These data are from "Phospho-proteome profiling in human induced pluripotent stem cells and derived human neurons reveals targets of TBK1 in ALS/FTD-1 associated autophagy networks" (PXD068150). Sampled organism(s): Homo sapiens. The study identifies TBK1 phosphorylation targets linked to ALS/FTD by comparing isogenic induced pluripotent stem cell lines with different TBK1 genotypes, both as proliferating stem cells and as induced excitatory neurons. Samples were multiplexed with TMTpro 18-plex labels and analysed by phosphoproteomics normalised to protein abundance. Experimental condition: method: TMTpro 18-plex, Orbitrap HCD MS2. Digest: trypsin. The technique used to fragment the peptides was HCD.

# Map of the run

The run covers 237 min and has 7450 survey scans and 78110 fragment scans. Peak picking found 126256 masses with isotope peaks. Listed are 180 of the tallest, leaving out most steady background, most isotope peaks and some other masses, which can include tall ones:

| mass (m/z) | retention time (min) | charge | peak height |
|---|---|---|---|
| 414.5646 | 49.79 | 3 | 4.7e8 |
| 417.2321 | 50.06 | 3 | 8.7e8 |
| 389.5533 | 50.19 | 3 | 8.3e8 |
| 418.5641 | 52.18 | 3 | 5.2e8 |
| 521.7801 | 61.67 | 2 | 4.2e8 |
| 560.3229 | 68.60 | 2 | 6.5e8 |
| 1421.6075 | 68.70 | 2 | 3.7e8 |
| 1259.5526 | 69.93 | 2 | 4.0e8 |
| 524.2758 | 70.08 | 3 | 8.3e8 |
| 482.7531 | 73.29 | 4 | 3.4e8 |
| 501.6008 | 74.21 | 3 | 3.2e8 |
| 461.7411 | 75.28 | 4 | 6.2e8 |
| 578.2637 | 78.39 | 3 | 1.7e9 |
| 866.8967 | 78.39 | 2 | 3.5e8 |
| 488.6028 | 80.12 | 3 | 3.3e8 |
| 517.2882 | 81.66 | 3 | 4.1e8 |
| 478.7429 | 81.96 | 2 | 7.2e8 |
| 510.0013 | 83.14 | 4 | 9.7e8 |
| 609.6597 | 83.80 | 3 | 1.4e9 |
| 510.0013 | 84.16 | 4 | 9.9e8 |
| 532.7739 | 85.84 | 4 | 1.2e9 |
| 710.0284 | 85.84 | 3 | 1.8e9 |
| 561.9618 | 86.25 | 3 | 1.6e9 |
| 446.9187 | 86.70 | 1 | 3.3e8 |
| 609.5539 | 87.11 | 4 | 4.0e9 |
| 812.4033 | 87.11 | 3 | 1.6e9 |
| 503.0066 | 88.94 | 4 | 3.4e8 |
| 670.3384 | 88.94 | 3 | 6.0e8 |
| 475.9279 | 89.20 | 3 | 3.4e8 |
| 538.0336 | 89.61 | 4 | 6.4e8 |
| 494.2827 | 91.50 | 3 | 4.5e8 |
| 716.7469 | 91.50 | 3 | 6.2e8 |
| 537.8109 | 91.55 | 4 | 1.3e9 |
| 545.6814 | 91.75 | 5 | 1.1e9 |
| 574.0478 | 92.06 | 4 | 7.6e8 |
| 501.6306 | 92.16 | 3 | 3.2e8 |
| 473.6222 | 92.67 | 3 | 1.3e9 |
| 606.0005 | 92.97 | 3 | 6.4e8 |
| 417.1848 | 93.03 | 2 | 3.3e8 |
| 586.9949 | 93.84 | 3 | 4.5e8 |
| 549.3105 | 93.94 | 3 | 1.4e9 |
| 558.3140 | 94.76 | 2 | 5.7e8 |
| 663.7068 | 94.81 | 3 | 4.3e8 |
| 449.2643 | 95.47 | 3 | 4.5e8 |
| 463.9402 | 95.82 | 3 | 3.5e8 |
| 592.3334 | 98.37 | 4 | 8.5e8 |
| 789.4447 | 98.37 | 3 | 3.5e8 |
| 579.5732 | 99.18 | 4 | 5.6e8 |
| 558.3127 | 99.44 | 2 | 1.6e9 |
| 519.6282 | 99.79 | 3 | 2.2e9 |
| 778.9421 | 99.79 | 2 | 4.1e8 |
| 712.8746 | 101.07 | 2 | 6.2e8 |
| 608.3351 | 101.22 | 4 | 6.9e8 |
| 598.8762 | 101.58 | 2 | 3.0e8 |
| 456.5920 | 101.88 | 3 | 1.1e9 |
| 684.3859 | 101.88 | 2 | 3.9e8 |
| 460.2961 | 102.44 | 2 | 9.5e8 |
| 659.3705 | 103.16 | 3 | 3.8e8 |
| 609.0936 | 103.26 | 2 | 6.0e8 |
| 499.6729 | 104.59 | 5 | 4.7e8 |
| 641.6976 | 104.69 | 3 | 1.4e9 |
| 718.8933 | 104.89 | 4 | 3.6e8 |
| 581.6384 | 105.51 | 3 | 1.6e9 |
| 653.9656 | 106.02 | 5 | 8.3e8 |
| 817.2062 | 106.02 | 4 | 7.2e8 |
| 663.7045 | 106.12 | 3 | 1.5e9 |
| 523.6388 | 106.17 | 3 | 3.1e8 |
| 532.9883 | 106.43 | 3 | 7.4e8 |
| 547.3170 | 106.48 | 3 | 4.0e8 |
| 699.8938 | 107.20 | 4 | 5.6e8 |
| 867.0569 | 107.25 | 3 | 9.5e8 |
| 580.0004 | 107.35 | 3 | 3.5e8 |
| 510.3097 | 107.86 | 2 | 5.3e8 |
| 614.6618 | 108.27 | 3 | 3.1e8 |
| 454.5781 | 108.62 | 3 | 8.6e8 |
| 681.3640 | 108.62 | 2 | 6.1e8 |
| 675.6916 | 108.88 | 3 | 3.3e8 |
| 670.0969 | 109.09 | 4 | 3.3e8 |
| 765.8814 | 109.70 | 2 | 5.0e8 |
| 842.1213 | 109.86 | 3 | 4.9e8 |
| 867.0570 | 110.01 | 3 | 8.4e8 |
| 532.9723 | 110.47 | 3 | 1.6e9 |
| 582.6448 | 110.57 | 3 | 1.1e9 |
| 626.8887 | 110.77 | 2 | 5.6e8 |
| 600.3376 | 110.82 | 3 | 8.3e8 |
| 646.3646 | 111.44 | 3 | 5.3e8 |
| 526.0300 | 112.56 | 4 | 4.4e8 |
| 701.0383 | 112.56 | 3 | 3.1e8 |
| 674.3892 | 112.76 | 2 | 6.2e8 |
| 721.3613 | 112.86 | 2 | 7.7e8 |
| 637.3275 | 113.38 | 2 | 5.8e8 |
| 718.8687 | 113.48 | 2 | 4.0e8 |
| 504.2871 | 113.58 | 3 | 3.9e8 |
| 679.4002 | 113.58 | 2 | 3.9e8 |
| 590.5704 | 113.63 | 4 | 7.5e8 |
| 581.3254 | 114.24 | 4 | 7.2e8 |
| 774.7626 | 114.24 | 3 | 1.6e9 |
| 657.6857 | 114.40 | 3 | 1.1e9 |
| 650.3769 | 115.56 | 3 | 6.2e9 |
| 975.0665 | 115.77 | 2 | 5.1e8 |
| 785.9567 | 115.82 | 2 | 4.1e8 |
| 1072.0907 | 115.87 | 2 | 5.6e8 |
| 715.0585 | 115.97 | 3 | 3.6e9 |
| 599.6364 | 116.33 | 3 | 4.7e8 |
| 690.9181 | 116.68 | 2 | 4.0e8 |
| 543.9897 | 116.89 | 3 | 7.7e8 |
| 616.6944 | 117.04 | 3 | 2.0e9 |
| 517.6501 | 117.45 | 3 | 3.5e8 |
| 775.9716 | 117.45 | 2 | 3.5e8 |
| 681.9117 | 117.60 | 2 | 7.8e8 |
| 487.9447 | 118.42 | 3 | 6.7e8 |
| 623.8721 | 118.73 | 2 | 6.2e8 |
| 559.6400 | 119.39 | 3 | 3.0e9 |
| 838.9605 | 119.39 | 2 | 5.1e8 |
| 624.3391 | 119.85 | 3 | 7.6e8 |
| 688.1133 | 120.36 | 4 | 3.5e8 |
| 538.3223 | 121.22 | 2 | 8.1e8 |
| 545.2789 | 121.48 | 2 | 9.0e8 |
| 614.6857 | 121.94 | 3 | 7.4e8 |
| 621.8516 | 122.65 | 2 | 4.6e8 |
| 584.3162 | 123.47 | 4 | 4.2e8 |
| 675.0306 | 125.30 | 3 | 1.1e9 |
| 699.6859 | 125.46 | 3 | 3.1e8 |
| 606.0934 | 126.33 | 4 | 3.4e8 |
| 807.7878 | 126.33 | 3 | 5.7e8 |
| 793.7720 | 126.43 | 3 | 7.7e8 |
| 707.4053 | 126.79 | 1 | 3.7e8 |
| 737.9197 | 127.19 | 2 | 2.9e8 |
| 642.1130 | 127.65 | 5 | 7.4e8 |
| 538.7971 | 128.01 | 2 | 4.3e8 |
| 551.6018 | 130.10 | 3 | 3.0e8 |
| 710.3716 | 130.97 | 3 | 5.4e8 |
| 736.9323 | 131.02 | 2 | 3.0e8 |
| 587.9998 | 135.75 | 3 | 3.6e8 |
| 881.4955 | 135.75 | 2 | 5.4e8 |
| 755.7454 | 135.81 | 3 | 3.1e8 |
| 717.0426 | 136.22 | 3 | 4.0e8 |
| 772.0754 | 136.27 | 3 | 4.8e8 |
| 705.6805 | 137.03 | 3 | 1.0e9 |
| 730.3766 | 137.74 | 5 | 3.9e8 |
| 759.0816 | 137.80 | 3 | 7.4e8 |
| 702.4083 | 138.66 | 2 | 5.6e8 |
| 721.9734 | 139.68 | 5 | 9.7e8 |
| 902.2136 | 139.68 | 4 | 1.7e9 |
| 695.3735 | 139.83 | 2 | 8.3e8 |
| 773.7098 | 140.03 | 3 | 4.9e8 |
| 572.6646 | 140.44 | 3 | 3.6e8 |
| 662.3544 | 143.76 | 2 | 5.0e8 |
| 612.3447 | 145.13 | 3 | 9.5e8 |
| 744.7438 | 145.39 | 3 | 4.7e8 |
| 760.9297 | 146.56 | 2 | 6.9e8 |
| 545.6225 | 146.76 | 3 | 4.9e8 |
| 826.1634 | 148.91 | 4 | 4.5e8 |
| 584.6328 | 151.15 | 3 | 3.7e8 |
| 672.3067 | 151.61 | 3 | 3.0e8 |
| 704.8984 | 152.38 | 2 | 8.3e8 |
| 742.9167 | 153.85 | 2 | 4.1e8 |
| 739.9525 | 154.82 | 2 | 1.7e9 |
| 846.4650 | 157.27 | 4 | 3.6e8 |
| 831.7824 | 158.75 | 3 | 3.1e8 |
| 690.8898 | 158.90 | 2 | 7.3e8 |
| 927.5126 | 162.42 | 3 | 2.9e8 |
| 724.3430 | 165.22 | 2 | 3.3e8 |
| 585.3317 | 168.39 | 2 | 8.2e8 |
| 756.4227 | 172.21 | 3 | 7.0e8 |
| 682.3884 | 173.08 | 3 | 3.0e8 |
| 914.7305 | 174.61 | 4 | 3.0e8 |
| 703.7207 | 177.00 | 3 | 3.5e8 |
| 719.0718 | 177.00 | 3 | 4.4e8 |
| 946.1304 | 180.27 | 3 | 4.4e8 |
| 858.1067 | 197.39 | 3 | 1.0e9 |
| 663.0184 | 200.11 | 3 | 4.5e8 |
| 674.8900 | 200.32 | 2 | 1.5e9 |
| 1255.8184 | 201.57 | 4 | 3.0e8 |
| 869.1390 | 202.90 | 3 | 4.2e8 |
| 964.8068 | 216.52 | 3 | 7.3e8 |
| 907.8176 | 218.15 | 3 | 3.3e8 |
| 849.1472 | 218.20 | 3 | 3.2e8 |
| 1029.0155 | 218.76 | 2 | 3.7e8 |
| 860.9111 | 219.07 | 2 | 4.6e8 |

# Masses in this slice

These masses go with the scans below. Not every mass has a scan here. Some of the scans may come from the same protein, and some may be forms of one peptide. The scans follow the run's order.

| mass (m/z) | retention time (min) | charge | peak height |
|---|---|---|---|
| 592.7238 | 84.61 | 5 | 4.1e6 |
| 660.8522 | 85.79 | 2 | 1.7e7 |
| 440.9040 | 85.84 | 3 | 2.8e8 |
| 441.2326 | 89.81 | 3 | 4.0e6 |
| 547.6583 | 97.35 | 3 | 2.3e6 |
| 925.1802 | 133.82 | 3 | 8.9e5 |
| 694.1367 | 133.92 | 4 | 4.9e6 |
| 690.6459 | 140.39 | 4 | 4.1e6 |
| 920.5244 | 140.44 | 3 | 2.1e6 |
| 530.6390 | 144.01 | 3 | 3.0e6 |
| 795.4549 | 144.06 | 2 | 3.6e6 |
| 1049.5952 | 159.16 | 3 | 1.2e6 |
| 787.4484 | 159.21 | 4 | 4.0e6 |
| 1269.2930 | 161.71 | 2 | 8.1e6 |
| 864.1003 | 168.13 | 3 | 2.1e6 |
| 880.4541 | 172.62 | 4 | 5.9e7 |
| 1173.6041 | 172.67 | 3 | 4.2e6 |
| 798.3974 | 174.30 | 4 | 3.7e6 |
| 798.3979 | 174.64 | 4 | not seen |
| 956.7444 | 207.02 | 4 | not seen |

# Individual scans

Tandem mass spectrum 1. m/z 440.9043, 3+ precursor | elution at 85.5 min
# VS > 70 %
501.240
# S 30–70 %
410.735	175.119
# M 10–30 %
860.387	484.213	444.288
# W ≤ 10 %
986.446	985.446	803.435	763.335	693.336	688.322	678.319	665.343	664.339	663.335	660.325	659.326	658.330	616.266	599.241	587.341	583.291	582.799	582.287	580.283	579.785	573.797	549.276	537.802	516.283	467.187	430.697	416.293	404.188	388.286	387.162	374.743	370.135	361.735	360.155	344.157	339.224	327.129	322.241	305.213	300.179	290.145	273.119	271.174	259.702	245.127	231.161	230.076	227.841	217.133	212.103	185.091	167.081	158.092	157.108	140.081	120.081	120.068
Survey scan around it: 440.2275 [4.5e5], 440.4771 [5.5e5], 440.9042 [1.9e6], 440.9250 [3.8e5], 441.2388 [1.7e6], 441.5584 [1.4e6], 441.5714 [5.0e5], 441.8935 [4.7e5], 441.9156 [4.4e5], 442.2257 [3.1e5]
What it could be:
1) [TMTpro]-RPFDPNDR (0.99)
Source protein: Serine/arginine-rich splicing factor 7 (SRSF7, Q16629)
Explained peaks: 120.081: F immonium, 157.108: y1-H2O, 158.092: y1-NH3, 175.119: y1, 212.103: int. PN, 217.133: int. PF-CO, 230.076: int. ND, 231.161: b1^2, 245.127: int. PF, 271.174: b2-NH3^2, 273.119: y2-NH3, 290.145: y2, 305.213: cleaved tag, 327.129: int. DPN, 360.155: int. PFD, 387.162: y3-NH3, 404.188: y3, 410.735: b4^2, 430.697: y7^2, 484.213: y4-NH3, 501.240: y4, 516.283: b6^2, 573.797: b7^2, 599.241: y5-NH3, 616.266: y5, 763.335: y6, 803.435: b4-NH3, 860.387: y7

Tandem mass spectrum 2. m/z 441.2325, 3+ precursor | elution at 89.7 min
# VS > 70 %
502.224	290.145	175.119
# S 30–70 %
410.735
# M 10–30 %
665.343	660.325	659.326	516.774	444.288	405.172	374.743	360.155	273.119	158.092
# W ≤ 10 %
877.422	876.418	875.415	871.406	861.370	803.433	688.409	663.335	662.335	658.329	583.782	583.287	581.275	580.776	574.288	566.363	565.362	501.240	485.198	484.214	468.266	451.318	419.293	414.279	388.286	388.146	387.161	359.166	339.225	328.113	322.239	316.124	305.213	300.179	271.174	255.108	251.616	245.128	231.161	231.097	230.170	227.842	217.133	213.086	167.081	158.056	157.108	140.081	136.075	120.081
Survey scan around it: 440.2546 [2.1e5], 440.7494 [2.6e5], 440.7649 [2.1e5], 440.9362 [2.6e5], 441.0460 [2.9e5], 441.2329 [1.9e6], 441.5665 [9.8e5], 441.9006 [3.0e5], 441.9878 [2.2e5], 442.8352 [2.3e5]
Against scan 1, the neutral mass is about 0.98 Da heavier. Recurring here: that scan's b1^2, b4^2, y1 and y2. Moved by the same mass, divided by the ion's charge: scan 1's b6^2 to 516.774, b7^2 to 574.288, y3 to 405.172, y4 to 502.224, y7 to 861.370.
What it could be:
1) [TMTpro]-RPFDPN[Deamidated]DR (0.99)
Source protein: Serine/arginine-rich splicing factor 7 (SRSF7, Q16629)
Explained peaks: 120.081: F immonium, 157.108: y1-H2O, 158.092: y1-NH3, 175.119: y1, 213.086: int. DP, 217.133: int. PF-CO, 231.161: b1^2, 245.128: int. PF, 251.616: y4^2, 271.174: b2-NH3^2, 273.119: y2-NH3, 290.145: y2, 305.213: cleaved tag, 328.113: int. DPN[Deamidated], 360.155: int. PFD, 387.161: y3-H2O, 388.146: y3-NH3, 405.172: y3, 410.735: b4^2, 484.214: y4-H2O, 485.198: y4-NH3, 502.224: y4, 516.774: b6^2, 574.288: b7^2, 688.409: b3-NH3, 803.433: b4-NH3, 861.370: y7

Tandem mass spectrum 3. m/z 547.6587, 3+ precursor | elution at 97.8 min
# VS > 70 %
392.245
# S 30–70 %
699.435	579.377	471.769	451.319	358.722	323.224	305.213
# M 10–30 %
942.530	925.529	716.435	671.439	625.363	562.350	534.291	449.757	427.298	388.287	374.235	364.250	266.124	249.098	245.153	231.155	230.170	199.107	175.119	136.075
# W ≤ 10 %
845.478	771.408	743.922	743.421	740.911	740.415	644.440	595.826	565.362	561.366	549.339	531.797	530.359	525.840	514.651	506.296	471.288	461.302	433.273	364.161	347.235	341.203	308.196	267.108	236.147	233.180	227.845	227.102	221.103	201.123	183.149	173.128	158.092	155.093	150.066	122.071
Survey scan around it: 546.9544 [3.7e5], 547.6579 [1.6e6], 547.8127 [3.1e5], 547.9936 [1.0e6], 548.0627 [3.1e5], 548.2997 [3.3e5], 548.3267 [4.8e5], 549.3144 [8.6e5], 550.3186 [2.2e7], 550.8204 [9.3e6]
What it could be:
1) [TMTpro]-SPPLPEHQK[TMTpro] (0.99)
Source protein: Chromosome alignment-maintaining phosphoprotein 1 (CHAMP1, Q96JM3)
Explained peaks: 199.107: int. PE-CO, 227.102: int. PE, 249.098: int. EH-H2O, 266.124: int. HQ, 267.108: int. EH, 305.213: cleaved tag, 308.196: int. PPL, 358.722: y3^2, 364.161: int. PEH, 364.250: a1, 392.245: b1, 451.319: y1, 461.302: a2, 471.288: b2-H2O, 471.769: y5^2, 531.797: b7^2, 534.291: int. PPLPE, 561.366: y2-H2O, 562.350: y2-NH3, 579.377: y2, 595.826: b8^2, 625.363: y8^2, 671.439: a4, 699.435: b4, 716.435: y3, 845.478: y4, 925.529: b6, 942.530: y5

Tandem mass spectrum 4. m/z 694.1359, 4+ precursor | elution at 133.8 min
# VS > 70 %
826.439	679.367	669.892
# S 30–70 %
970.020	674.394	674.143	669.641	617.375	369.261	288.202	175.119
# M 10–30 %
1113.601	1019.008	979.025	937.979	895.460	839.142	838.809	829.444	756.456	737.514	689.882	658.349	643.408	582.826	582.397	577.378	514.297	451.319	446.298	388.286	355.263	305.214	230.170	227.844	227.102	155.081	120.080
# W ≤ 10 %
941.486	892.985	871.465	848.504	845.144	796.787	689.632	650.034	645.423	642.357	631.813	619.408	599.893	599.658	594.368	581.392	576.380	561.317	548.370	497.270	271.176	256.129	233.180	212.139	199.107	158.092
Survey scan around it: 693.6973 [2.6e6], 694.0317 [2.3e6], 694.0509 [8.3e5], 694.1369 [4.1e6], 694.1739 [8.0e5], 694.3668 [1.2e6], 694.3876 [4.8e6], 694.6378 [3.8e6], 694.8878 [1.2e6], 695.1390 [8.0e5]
What it could be:
1) [TMTpro]-K[TMTpro]PGPPLSPEIRS[Phospho]PAGSPELR (0.99)
Source protein: Chromosome alignment-maintaining phosphoprotein 1 (CHAMP1, Q96JM3)
Explained peaks: 155.081: int. PG, 158.092: y1-NH3, 175.119: y1, 199.107: int. PE-CO, 227.102: int. PE, 271.176: y2-NH3, 288.202: y2, 305.214: cleaved tag, 369.261: b1^2, 446.298: b3^2, 497.270: y4-NH3, 514.297: y4, 582.826: y11-H3PO4^2, 594.368: b11^3, 599.893: b6^2, 631.813: y11^2, 643.408: b7^2, 650.034: b12^3, 658.349: y6, 669.641: prec-H3PO4^4, 669.892: prec-H3PO4^4+i, 689.632: prec-H2O^4, 689.882: prec-NH3^4, 737.514: b1, 756.456: b9^2, 826.439: y8, 829.444: b18^3, 892.985: y17-H3PO4^2, 895.460: y9-H3PO4, 970.020: y19-H3PO4^2, 1019.008: y19^2

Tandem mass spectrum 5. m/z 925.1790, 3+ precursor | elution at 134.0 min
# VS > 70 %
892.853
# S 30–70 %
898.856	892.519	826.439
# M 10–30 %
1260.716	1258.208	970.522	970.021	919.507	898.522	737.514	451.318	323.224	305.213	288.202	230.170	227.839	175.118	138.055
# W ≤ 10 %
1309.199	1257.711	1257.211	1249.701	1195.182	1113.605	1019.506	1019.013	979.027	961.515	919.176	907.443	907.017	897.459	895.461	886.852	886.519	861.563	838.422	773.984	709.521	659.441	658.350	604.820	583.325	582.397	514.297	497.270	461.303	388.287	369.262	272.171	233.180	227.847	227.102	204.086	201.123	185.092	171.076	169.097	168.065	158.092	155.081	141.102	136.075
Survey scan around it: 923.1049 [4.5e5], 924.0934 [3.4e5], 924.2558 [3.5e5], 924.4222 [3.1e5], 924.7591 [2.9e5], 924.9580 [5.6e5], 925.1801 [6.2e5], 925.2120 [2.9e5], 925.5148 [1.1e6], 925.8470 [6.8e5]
Same neutral mass as scan 4, in a different charge state and at about the same time. Recurring here: scan 4's b1, b1^2, y1, y2, y4, y6, y8 and y19^2.
What it could be:
1) [TMTpro]-K[TMTpro]PGPPLSPEIRS[Phospho]PAGSPELR (0.85)
Source protein: Chromosome alignment-maintaining phosphoprotein 1 (CHAMP1, Q96JM3)
Explained peaks: 158.092: y1-NH3, 175.118: y1, 288.202: y2, 305.213: cleaved tag, 369.262: b1^2, 497.270: y4-NH3, 514.297: y4, 658.350: y6, 709.521: a1, 737.514: b1, 826.439: y8, 892.519: prec-H3PO4^3, 892.853: prec-H3PO4^3+i, 895.461: y9-H3PO4, 919.176: prec-H2O^3, 919.507: prec-NH3^3, 970.021: y19-H3PO4^2, 970.522: y19-H3PO4^2+i, 1019.013: y19^2

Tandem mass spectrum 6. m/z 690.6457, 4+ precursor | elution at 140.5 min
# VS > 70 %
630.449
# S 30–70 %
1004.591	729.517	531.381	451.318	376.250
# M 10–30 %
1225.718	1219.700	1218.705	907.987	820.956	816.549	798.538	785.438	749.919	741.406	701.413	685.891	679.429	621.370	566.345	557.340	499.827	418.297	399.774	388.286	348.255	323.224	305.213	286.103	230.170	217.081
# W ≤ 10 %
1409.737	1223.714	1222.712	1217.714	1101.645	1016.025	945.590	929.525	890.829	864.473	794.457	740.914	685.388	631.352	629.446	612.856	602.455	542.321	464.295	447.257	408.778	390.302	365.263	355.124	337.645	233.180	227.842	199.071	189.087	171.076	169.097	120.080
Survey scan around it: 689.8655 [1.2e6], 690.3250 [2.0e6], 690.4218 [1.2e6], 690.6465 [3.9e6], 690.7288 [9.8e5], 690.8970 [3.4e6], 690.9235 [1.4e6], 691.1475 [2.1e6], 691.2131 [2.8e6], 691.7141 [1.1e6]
What it could be:
1) [TMTpro]-LLVVSESSAAQEQDK[TMTpro]DK[TMTpro] (0.99)
Source protein: A-kinase anchor protein 13 (AKAP13, Q12802)
Explained peaks: 189.087: int. SE-CO, 199.071: int. SE-H2O, 217.081: int. SE, 305.213: cleaved tag, 390.302: a1, 418.297: b1, 451.318: y1, 499.827: y3^2, 531.381: b2, 557.340: y4^2, 566.345: y2, 602.455: a3, 612.856: y5-NH3^2, 621.370: y5^2, 630.449: b3, 685.891: y6^2, 729.517: b4, 740.914: y7-H2O^2, 741.406: y7-NH3^2, 749.919: y7^2, 785.438: y8^2, 798.538: b5-H2O, 816.549: b5, 820.956: y9^2, 864.473: y10^2, 907.987: y11^2, 945.590: b6, 1016.025: y13^2, 1101.645: b8-H2O, 1223.714: y5-H2O
Probably mixed in: [TMTpro]-APLDLDK[TMTpro], 2+, precursor 690.42. Ions: 679.429: y3, 701.413: b4, 794.457: y4, 929.525: b6, 1004.591: y6

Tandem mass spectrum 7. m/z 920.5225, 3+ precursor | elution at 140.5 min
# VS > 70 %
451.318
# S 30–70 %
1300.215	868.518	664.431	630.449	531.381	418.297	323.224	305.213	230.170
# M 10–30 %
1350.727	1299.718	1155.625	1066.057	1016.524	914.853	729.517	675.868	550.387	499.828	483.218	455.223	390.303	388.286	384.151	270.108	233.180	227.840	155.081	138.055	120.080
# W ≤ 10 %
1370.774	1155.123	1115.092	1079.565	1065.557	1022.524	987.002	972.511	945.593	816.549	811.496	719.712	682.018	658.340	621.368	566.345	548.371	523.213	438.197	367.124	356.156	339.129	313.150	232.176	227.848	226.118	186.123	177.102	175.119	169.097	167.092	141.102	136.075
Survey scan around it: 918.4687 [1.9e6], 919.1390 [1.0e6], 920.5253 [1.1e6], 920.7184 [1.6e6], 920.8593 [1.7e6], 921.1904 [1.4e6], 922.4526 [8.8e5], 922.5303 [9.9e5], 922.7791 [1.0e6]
The same neutral mass as scan 6, in a different charge state and at about the same time. Shared peaks include that scan's b3, b4, b5, b6, y1, y2, y3^2 and y5^2.
What it could be:
1) [TMTpro]-LLVVSESSAAQEQDK[TMTpro]DK[TMTpro] (0.99)
Source protein: A-kinase anchor protein 13 (AKAP13, Q12802)
Explained peaks: 305.213: cleaved tag, 390.303: a1, 418.297: b1, 451.318: y1, 499.828: y3^2, 531.381: b2, 566.345: y2, 621.368: y5^2, 630.449: b3, 729.517: b4, 816.549: b5, 914.853: prec-NH3^3, 945.593: b6, 972.511: y12^2, 1065.557: y14^2, 1066.057: y14^2+i, 1115.092: y15^2, 1155.123: b16^2, 1155.625: b16^2+i, 1370.774: y6

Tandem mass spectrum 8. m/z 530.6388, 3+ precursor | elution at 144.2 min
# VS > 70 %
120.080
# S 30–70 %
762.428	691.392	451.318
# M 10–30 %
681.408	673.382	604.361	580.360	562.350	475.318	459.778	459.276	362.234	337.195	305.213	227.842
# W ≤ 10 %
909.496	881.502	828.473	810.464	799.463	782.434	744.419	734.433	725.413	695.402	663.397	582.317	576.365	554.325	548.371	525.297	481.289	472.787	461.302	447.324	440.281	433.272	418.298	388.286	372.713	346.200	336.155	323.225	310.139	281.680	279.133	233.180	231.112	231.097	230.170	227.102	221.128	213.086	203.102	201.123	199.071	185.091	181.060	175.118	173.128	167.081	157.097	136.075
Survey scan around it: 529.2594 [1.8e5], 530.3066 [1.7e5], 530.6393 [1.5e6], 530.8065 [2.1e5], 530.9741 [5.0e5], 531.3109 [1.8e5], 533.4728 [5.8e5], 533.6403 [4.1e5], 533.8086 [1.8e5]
What it could be:
1) [TMTpro]-GLESAFTEK[TMTpro] (0.99)
Source protein: A-kinase anchor protein 13 (AKAP13, Q12802)
Explained peaks: 120.080: F immonium, 203.102: int. TE-CO, 213.086: int. TE-H2O, 231.097: int. TE, 281.680: y2-H2O^2, 305.213: cleaved tag, 362.234: b1, 447.324: a2, 451.318: y1, 475.318: b2, 562.350: y2-H2O, 576.365: a3, 580.360: y2, 604.361: b3, 663.397: y3-H2O, 673.382: b4-H2O, 681.408: y3, 691.392: b4, 734.433: a5, 744.419: b5-H2O, 762.428: b5, 810.464: y4-H2O, 828.473: y4, 881.502: y5-H2O, 909.496: b6

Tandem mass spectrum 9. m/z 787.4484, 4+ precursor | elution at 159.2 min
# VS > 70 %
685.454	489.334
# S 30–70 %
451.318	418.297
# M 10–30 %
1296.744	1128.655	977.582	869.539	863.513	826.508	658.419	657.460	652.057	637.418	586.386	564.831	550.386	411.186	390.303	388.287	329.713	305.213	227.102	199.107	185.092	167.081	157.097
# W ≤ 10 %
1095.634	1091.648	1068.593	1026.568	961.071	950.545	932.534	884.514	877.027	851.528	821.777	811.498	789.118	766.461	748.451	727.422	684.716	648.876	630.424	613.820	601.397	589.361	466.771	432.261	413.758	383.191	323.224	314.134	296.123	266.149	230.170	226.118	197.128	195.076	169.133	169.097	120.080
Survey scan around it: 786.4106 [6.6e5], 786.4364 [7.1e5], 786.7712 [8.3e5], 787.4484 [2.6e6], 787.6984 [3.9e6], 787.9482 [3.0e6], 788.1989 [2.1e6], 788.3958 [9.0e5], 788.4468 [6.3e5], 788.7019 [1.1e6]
What it could be:
1) [TMTpro]-LAPVPSPEPQK[TMTpro]PAPVS[Phospho]PESVK[TMTpro] (0.99)
Source protein: Chromosome alignment-maintaining phosphoprotein 1 (CHAMP1, Q96JM3)
Explained peaks: 157.097: int. PS-CO, 167.081: int. PS-H2O, 169.097: int. AP, 169.133: int. PV-CO, 185.092: int. PS, 197.128: int. PV, 199.107: int. PE-CO, 226.118: int. PQ, 227.102: int. PE, 266.149: int. PAP, 296.123: int. SPE-H2O, 305.213: cleaved tag, 314.134: int. SPE, 390.303: a1, 411.186: int. PSPE, 418.297: b1, 432.261: y5^2, 451.318: y1, 466.771: y6-H3PO4^2, 489.334: b2, 550.386: y2, 564.831: y8-H3PO4^2, 586.386: b3, 601.397: int. K[TMTpro]PA, 613.820: y8^2, 637.418: y3, 648.876: y10-H3PO4^2, 657.460: a4, 658.419: int. PQK[TMTpro], 684.716: y13^3, 685.454: b4, 748.451: y4-H2O, 766.461: y4, 826.508: int. PQK[TMTpro]PA, 851.528: b6-H2O, 863.513: y5, 869.539: b6, 877.027: b11^2, 884.514: int. PEPQK[TMTpro], 932.534: y6-H3PO4, 961.071: b13^2, 977.582: y13-H3PO4^2, 1026.568: y13^2, 1095.634: b8, 1128.655: y8-H3PO4, 1296.744: y10-H3PO4

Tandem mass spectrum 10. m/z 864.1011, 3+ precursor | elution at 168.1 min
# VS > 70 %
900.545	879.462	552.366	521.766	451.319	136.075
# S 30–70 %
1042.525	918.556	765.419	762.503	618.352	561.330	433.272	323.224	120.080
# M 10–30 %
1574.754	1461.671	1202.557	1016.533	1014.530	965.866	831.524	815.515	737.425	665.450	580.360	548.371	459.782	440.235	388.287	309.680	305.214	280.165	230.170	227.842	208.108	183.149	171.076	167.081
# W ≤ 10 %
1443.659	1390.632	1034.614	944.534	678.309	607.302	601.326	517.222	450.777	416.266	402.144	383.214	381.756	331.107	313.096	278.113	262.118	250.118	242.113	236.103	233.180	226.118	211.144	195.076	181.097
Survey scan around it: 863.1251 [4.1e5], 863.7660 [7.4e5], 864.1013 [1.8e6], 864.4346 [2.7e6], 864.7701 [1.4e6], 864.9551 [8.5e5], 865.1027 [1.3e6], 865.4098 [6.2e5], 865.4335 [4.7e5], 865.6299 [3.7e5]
What it could be:
1) [TMTpro]-QQGFNYC[Carbamidomethyl]TSAISS[Phospho]PLTK[TMTpro] (0.98)
Source protein: A-kinase anchor protein 13 (AKAP13, Q12802)
Explained peaks: 120.080: F immonium, 136.075: Y immonium, 183.149: int. PL-CO, 211.144: int. PL, 250.118: int. NY-CO, 262.118: int. FN, 278.113: int. NY, 305.214: cleaved tag, 381.756: y4^2, 416.266: y5-H3PO4^2, 433.272: b1, 451.319: y1, 459.782: y6-H3PO4^2, 552.366: y2, 561.330: b2, 601.326: b3-NH3, 618.352: b3, 665.450: y3, 737.425: a4, 762.503: y4, 765.419: b4, 831.524: y5-H3PO4, 879.462: b5, 918.556: y6-H3PO4, 1014.530: a6, 1016.533: y6, 1042.525: b6, 1202.557: b7, 1390.632: b9, 1443.659: b10-H2O, 1461.671: b10, 1574.754: b11

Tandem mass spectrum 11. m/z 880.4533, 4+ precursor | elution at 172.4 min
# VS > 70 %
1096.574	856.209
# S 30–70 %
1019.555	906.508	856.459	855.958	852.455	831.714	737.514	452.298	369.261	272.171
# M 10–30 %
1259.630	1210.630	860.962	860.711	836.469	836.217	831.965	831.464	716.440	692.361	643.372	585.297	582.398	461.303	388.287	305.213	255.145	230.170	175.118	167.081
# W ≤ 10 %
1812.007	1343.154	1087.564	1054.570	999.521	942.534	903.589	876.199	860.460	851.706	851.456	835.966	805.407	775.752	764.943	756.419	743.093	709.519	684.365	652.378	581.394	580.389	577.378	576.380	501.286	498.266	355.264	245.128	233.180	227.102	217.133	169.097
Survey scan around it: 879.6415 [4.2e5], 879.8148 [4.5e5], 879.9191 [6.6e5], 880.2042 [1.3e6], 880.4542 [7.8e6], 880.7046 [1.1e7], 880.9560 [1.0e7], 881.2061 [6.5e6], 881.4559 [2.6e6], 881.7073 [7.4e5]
What it could be:
1) [TMTpro]-K[TMTpro]PS[Phospho]PSES[Phospho]PEPWK[TMTpro]PFPAVSPEPR (0.85)
2) [TMTpro]-K[TMTpro]PS[Phospho]PS[Phospho]ESPEPWK[TMTpro]PFPAVSPEPR (0.10)
Source protein: Chromosome alignment-maintaining phosphoprotein 1 (CHAMP1, Q96JM3)
Explained peaks under the best match: 169.097: int. PA, 175.118: y1, 217.133: int. PF-CO, 227.102: int. PE, 245.128: int. PF, 255.145: y2-NH3, 272.171: y2, 305.213: cleaved tag, 369.261: b1^2, 452.298: b3-H3PO4^2, 498.266: y4, 501.286: b3^2, 585.297: y5, 684.365: y6, 692.361: b7-H3PO4^2, 709.519: a1, 716.440: int. PWK[TMTpro], 737.514: b1, 764.943: y11^2, 805.407: b9-H3PO4^2, 852.455: y8, 855.958: prec-H3PO4^4, 856.209: prec-H3PO4^4+i, 856.459: prec-H3PO4^4+2i, 876.199: prec-NH3^4, 903.589: b3-H3PO4, 906.508: y13^2, 942.534: int. PEPWK[TMTpro], 999.521: y9, 1019.555: y15^2, 1096.574: y10, 1210.630: y19-H3PO4^2, 1812.007: y13

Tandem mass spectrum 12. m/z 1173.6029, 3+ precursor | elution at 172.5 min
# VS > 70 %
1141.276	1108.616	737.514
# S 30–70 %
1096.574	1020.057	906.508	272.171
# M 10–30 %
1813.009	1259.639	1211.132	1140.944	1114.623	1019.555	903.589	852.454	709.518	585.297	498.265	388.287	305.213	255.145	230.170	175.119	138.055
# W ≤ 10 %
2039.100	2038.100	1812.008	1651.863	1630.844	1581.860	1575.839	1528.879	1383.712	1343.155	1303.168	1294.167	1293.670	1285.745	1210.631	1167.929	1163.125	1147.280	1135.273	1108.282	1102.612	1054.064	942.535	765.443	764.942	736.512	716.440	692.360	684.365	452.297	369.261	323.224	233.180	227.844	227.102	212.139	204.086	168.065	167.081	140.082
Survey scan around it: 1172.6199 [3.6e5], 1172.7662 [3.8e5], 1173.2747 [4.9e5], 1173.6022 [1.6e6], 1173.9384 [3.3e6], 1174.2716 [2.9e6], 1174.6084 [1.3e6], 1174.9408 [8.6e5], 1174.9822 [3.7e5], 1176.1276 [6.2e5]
The same neutral mass as scan 11, in a different charge state and at about the same time. The peaks in common include that scan's y5, y6, y8, y10, y11^2, y13, y13^2 and y15^2.
What it could be:
1) [TMTpro]-K[TMTpro]PS[Phospho]PSES[Phospho]PEPWK[TMTpro]PFPAVSPEPR (0.95)
Source protein: Chromosome alignment-maintaining phosphoprotein 1 (CHAMP1, Q96JM3)
Explained peaks: 175.119: y1, 227.102: int. PE, 255.145: y2-NH3, 272.171: y2, 305.213: cleaved tag, 369.261: b1^2, 452.297: b3-H3PO4^2, 498.265: y4, 585.297: y5, 684.365: y6, 692.360: b7-H3PO4^2, 709.518: a1, 716.440: int. PWK[TMTpro], 737.514: b1, 764.942: y11^2, 765.443: y11^2+i, 852.454: y8, 903.589: b3-H3PO4, 906.508: y13^2, 942.535: int. PEPWK[TMTpro], 1019.555: y15^2, 1020.057: y15^2+i, 1054.064: y16-H3PO4^2, 1096.574: y10, 1140.944: prec-H3PO4^3, 1163.125: b12-H3PO4^2, 1167.929: prec-NH3^3, 1210.631: y19-H3PO4^2, 1383.712: b7-H3PO4, 1528.879: y11, 1812.008: y13, 1813.009: y13+i, 2038.100: y15, 2039.100: y15+i

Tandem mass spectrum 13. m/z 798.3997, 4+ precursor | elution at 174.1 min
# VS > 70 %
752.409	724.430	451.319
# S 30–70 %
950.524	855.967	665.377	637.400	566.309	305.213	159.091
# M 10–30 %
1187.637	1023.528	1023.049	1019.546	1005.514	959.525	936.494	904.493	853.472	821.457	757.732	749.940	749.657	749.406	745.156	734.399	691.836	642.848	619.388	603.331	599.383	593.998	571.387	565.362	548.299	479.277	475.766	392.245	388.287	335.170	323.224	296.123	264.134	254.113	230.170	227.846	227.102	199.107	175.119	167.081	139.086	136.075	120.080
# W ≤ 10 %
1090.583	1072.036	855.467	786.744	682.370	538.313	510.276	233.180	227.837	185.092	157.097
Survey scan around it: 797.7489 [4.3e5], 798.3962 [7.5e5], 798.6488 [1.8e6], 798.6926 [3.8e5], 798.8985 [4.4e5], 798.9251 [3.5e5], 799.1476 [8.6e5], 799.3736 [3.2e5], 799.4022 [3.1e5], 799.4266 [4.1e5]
What it could be:
1) [TMTpro]-SSSVSPSSWK[TMTpro]S[Phospho]PPAS[Phospho]PESWK[TMTpro] (0.99)
Source protein: Chromosome alignment-maintaining phosphoprotein 1 (CHAMP1, Q96JM3)
Explained peaks: 157.097: int. SP-CO, 159.091: W immonium, 167.081: int. SP-H2O, 185.092: int. SP, 199.107: int. PE-CO, 227.102: int. PE, 305.213: cleaved tag, 392.245: b1, 451.319: y1, 475.766: y5^2, 479.277: b2, 510.276: y6-H3PO4^2, 538.313: a3, 548.299: b3-H2O, 566.309: b3, 619.388: y2-H2O, 637.400: y2, 642.848: y9-H3PO4^2, 665.377: b4, 691.836: y9^2, 724.430: y3, 734.399: b5-H2O, 752.409: b5, 821.457: b10^2, 853.472: y4, 855.967: b11-H3PO4^2, 904.493: b12-H3PO4^2, 936.494: b7, 950.524: y5, 1005.514: b8-H2O, 1019.546: y6-H3PO4, 1023.528: b8, 1072.036: b15-H3PO4^2, 1090.583: y7-H3PO4, 1187.637: y8-H3PO4

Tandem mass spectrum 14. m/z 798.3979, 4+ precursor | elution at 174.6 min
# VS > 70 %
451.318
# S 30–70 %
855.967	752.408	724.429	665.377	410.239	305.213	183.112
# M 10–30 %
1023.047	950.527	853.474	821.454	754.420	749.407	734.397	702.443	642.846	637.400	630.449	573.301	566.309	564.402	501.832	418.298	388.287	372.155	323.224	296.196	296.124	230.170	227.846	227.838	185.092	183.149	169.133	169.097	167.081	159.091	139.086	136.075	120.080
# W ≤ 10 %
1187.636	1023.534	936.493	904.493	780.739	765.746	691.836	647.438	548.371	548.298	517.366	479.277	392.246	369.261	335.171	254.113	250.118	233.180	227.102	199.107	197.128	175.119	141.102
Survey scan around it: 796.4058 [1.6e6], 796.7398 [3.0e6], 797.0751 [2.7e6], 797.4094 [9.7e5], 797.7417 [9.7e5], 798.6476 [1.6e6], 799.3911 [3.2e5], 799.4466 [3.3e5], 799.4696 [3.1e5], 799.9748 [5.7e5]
The same precursor as scan 13. Recurring here: scan 13's b8, b10^2, y1, y2, y3, y4, y5 and y9^2.
What it could be:
1) [TMTpro]-SSSVSPSSWK[TMTpro]S[Phospho]PPAS[Phospho]PESWK[TMTpro] (0.99)
Source protein: Chromosome alignment-maintaining phosphoprotein 1 (CHAMP1, Q96JM3)
Explained peaks: 141.102: int. PA-CO, 159.091: W immonium, 167.081: int. SP-H2O, 169.097: int. PA, 185.092: int. SP, 199.107: int. PE-CO, 227.102: int. PE, 305.213: cleaved tag, 392.246: b1, 451.318: y1, 479.277: b2, 548.298: b3-H2O, 566.309: b3, 637.400: y2, 642.846: y9-H3PO4^2, 665.377: b4, 691.836: y9^2, 724.429: y3, 734.397: b5-H2O, 752.408: b5, 821.454: b10^2, 853.474: y4, 855.967: b11-H3PO4^2, 904.493: b12-H3PO4^2, 936.493: b7, 950.527: y5, 1023.534: b8, 1187.636: y8-H3PO4

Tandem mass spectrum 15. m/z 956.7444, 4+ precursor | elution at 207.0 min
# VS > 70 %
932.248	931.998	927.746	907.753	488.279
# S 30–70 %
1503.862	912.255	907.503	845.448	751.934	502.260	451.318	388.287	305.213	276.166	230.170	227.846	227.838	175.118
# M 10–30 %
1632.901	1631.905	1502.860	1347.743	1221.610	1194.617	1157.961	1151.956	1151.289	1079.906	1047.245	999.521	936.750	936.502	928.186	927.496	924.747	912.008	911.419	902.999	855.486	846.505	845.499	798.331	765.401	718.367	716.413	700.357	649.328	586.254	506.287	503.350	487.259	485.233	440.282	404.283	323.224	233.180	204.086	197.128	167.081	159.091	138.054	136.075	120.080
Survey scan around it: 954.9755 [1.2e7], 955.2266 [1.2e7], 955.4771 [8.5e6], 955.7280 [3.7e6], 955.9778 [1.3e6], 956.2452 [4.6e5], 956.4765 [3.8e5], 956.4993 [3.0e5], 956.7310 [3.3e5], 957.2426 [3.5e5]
What it could be:
1) [TMTpro]-GGS[Phospho]PDLWK[TMTpro]SS[Phospho]FFIEPQK[TMTpro]PVFPETR as its M+2 isotope (0.55)
2) [TMTpro]-GGS[Phospho]PDLWK[TMTpro]S[Phospho]SFFIEPQK[TMTpro]PVFPETR as its M+2 isotope (0.40)
Source protein: Chromosome alignment-maintaining phosphoprotein 1 (CHAMP1, Q96JM3)
Explained peaks under the best match: 120.080: F immonium, 159.091: W immonium, 175.118: y1, 276.166: y2, 305.213: cleaved tag, 485.233: y4-NH3, 488.279: b3-H3PO4, 502.260: y4, 586.254: b3, 649.328: y5, 700.357: b5-H3PO4, 716.413: b8-H3PO4^2, 751.934: y10^2, 765.401: b8^2, 798.331: b5, 845.448: y7, 911.419: b6, 999.521: b7-H3PO4, 1502.860: y10, 1503.862: y10+i, 1631.905: y11, 1632.901: y11+i

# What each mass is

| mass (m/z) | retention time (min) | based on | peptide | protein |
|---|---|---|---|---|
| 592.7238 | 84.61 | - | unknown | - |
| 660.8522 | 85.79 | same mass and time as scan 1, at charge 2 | [TMTpro]-RPFDPNDR | SRSF7 |
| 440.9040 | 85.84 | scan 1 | [TMTpro]-RPFDPNDR | SRSF7 |
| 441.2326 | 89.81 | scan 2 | [TMTpro]-RPFDPN[Deamidated]DR | SRSF7 |
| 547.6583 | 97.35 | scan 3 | [TMTpro]-SPPLPEHQK[TMTpro] | CHAMP1 |
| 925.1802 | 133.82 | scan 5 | [TMTpro]-K[TMTpro]PGPPLSPEIRS[Phospho]PAGSPELR | CHAMP1 |
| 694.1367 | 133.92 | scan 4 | [TMTpro]-K[TMTpro]PGPPLSPEIRS[Phospho]PAGSPELR | CHAMP1 |
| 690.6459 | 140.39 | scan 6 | [TMTpro]-LLVVSESSAAQEQDK[TMTpro]DK[TMTpro] | AKAP13 |
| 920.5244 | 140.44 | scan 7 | [TMTpro]-LLVVSESSAAQEQDK[TMTpro]DK[TMTpro] | AKAP13 |
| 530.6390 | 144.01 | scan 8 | [TMTpro]-GLESAFTEK[TMTpro] | AKAP13 |
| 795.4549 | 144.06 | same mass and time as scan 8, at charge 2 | [TMTpro]-GLESAFTEK[TMTpro] | AKAP13 |
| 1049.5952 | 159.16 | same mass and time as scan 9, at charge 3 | [TMTpro]-LAPVPSPEPQK[TMTpro]PAPVS[Phospho]PESVK[TMTpro] | CHAMP1 |
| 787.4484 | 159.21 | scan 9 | [TMTpro]-LAPVPSPEPQK[TMTpro]PAPVS[Phospho]PESVK[TMTpro] | CHAMP1 |
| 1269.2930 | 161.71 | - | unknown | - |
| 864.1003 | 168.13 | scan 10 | [TMTpro]-QQGFNYC[Carbamidomethyl]TSAISS[Phospho]PLTK[TMTpro] | AKAP13 |
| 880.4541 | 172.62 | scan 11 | [TMTpro]-K[TMTpro]PS[Phospho]PSES[Phospho]PEPWK[TMTpro]PFPAVSPEPR (site uncertain) | CHAMP1 |
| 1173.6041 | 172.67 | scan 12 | [TMTpro]-K[TMTpro]PS[Phospho]PSES[Phospho]PEPWK[TMTpro]PFPAVSPEPR | CHAMP1 |
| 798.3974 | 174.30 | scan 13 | [TMTpro]-SSSVSPSSWK[TMTpro]S[Phospho]PPAS[Phospho]PESWK[TMTpro] | CHAMP1 |
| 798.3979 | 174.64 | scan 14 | [TMTpro]-SSSVSPSSWK[TMTpro]S[Phospho]PPAS[Phospho]PESWK[TMTpro] | CHAMP1 |
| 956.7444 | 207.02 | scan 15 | [TMTpro]-GGS[Phospho]PDLWK[TMTpro]SS[Phospho]FFIEPQK[TMTpro]PVFPETR as its M+2 isotope (site uncertain) | CHAMP1 |

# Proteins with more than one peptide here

- Scans 3, 4, 5, 9, 11, 12, 13, 14 and 15: 6 peptides of Chromosome alignment-maintaining phosphoprotein 1 (CHAMP1, Q96JM3). These scans cover residues 108-116, 199-219, 280-301, 372-391, 421-440 and 474-497 of its 812 residues.
- Scans 6, 7, 8 and 10: 3 peptides of A-kinase anchor protein 13 (AKAP13, Q12802). These scans cover residues 914-930, 1291-1299 and 1671-1687 of its 2813 residues.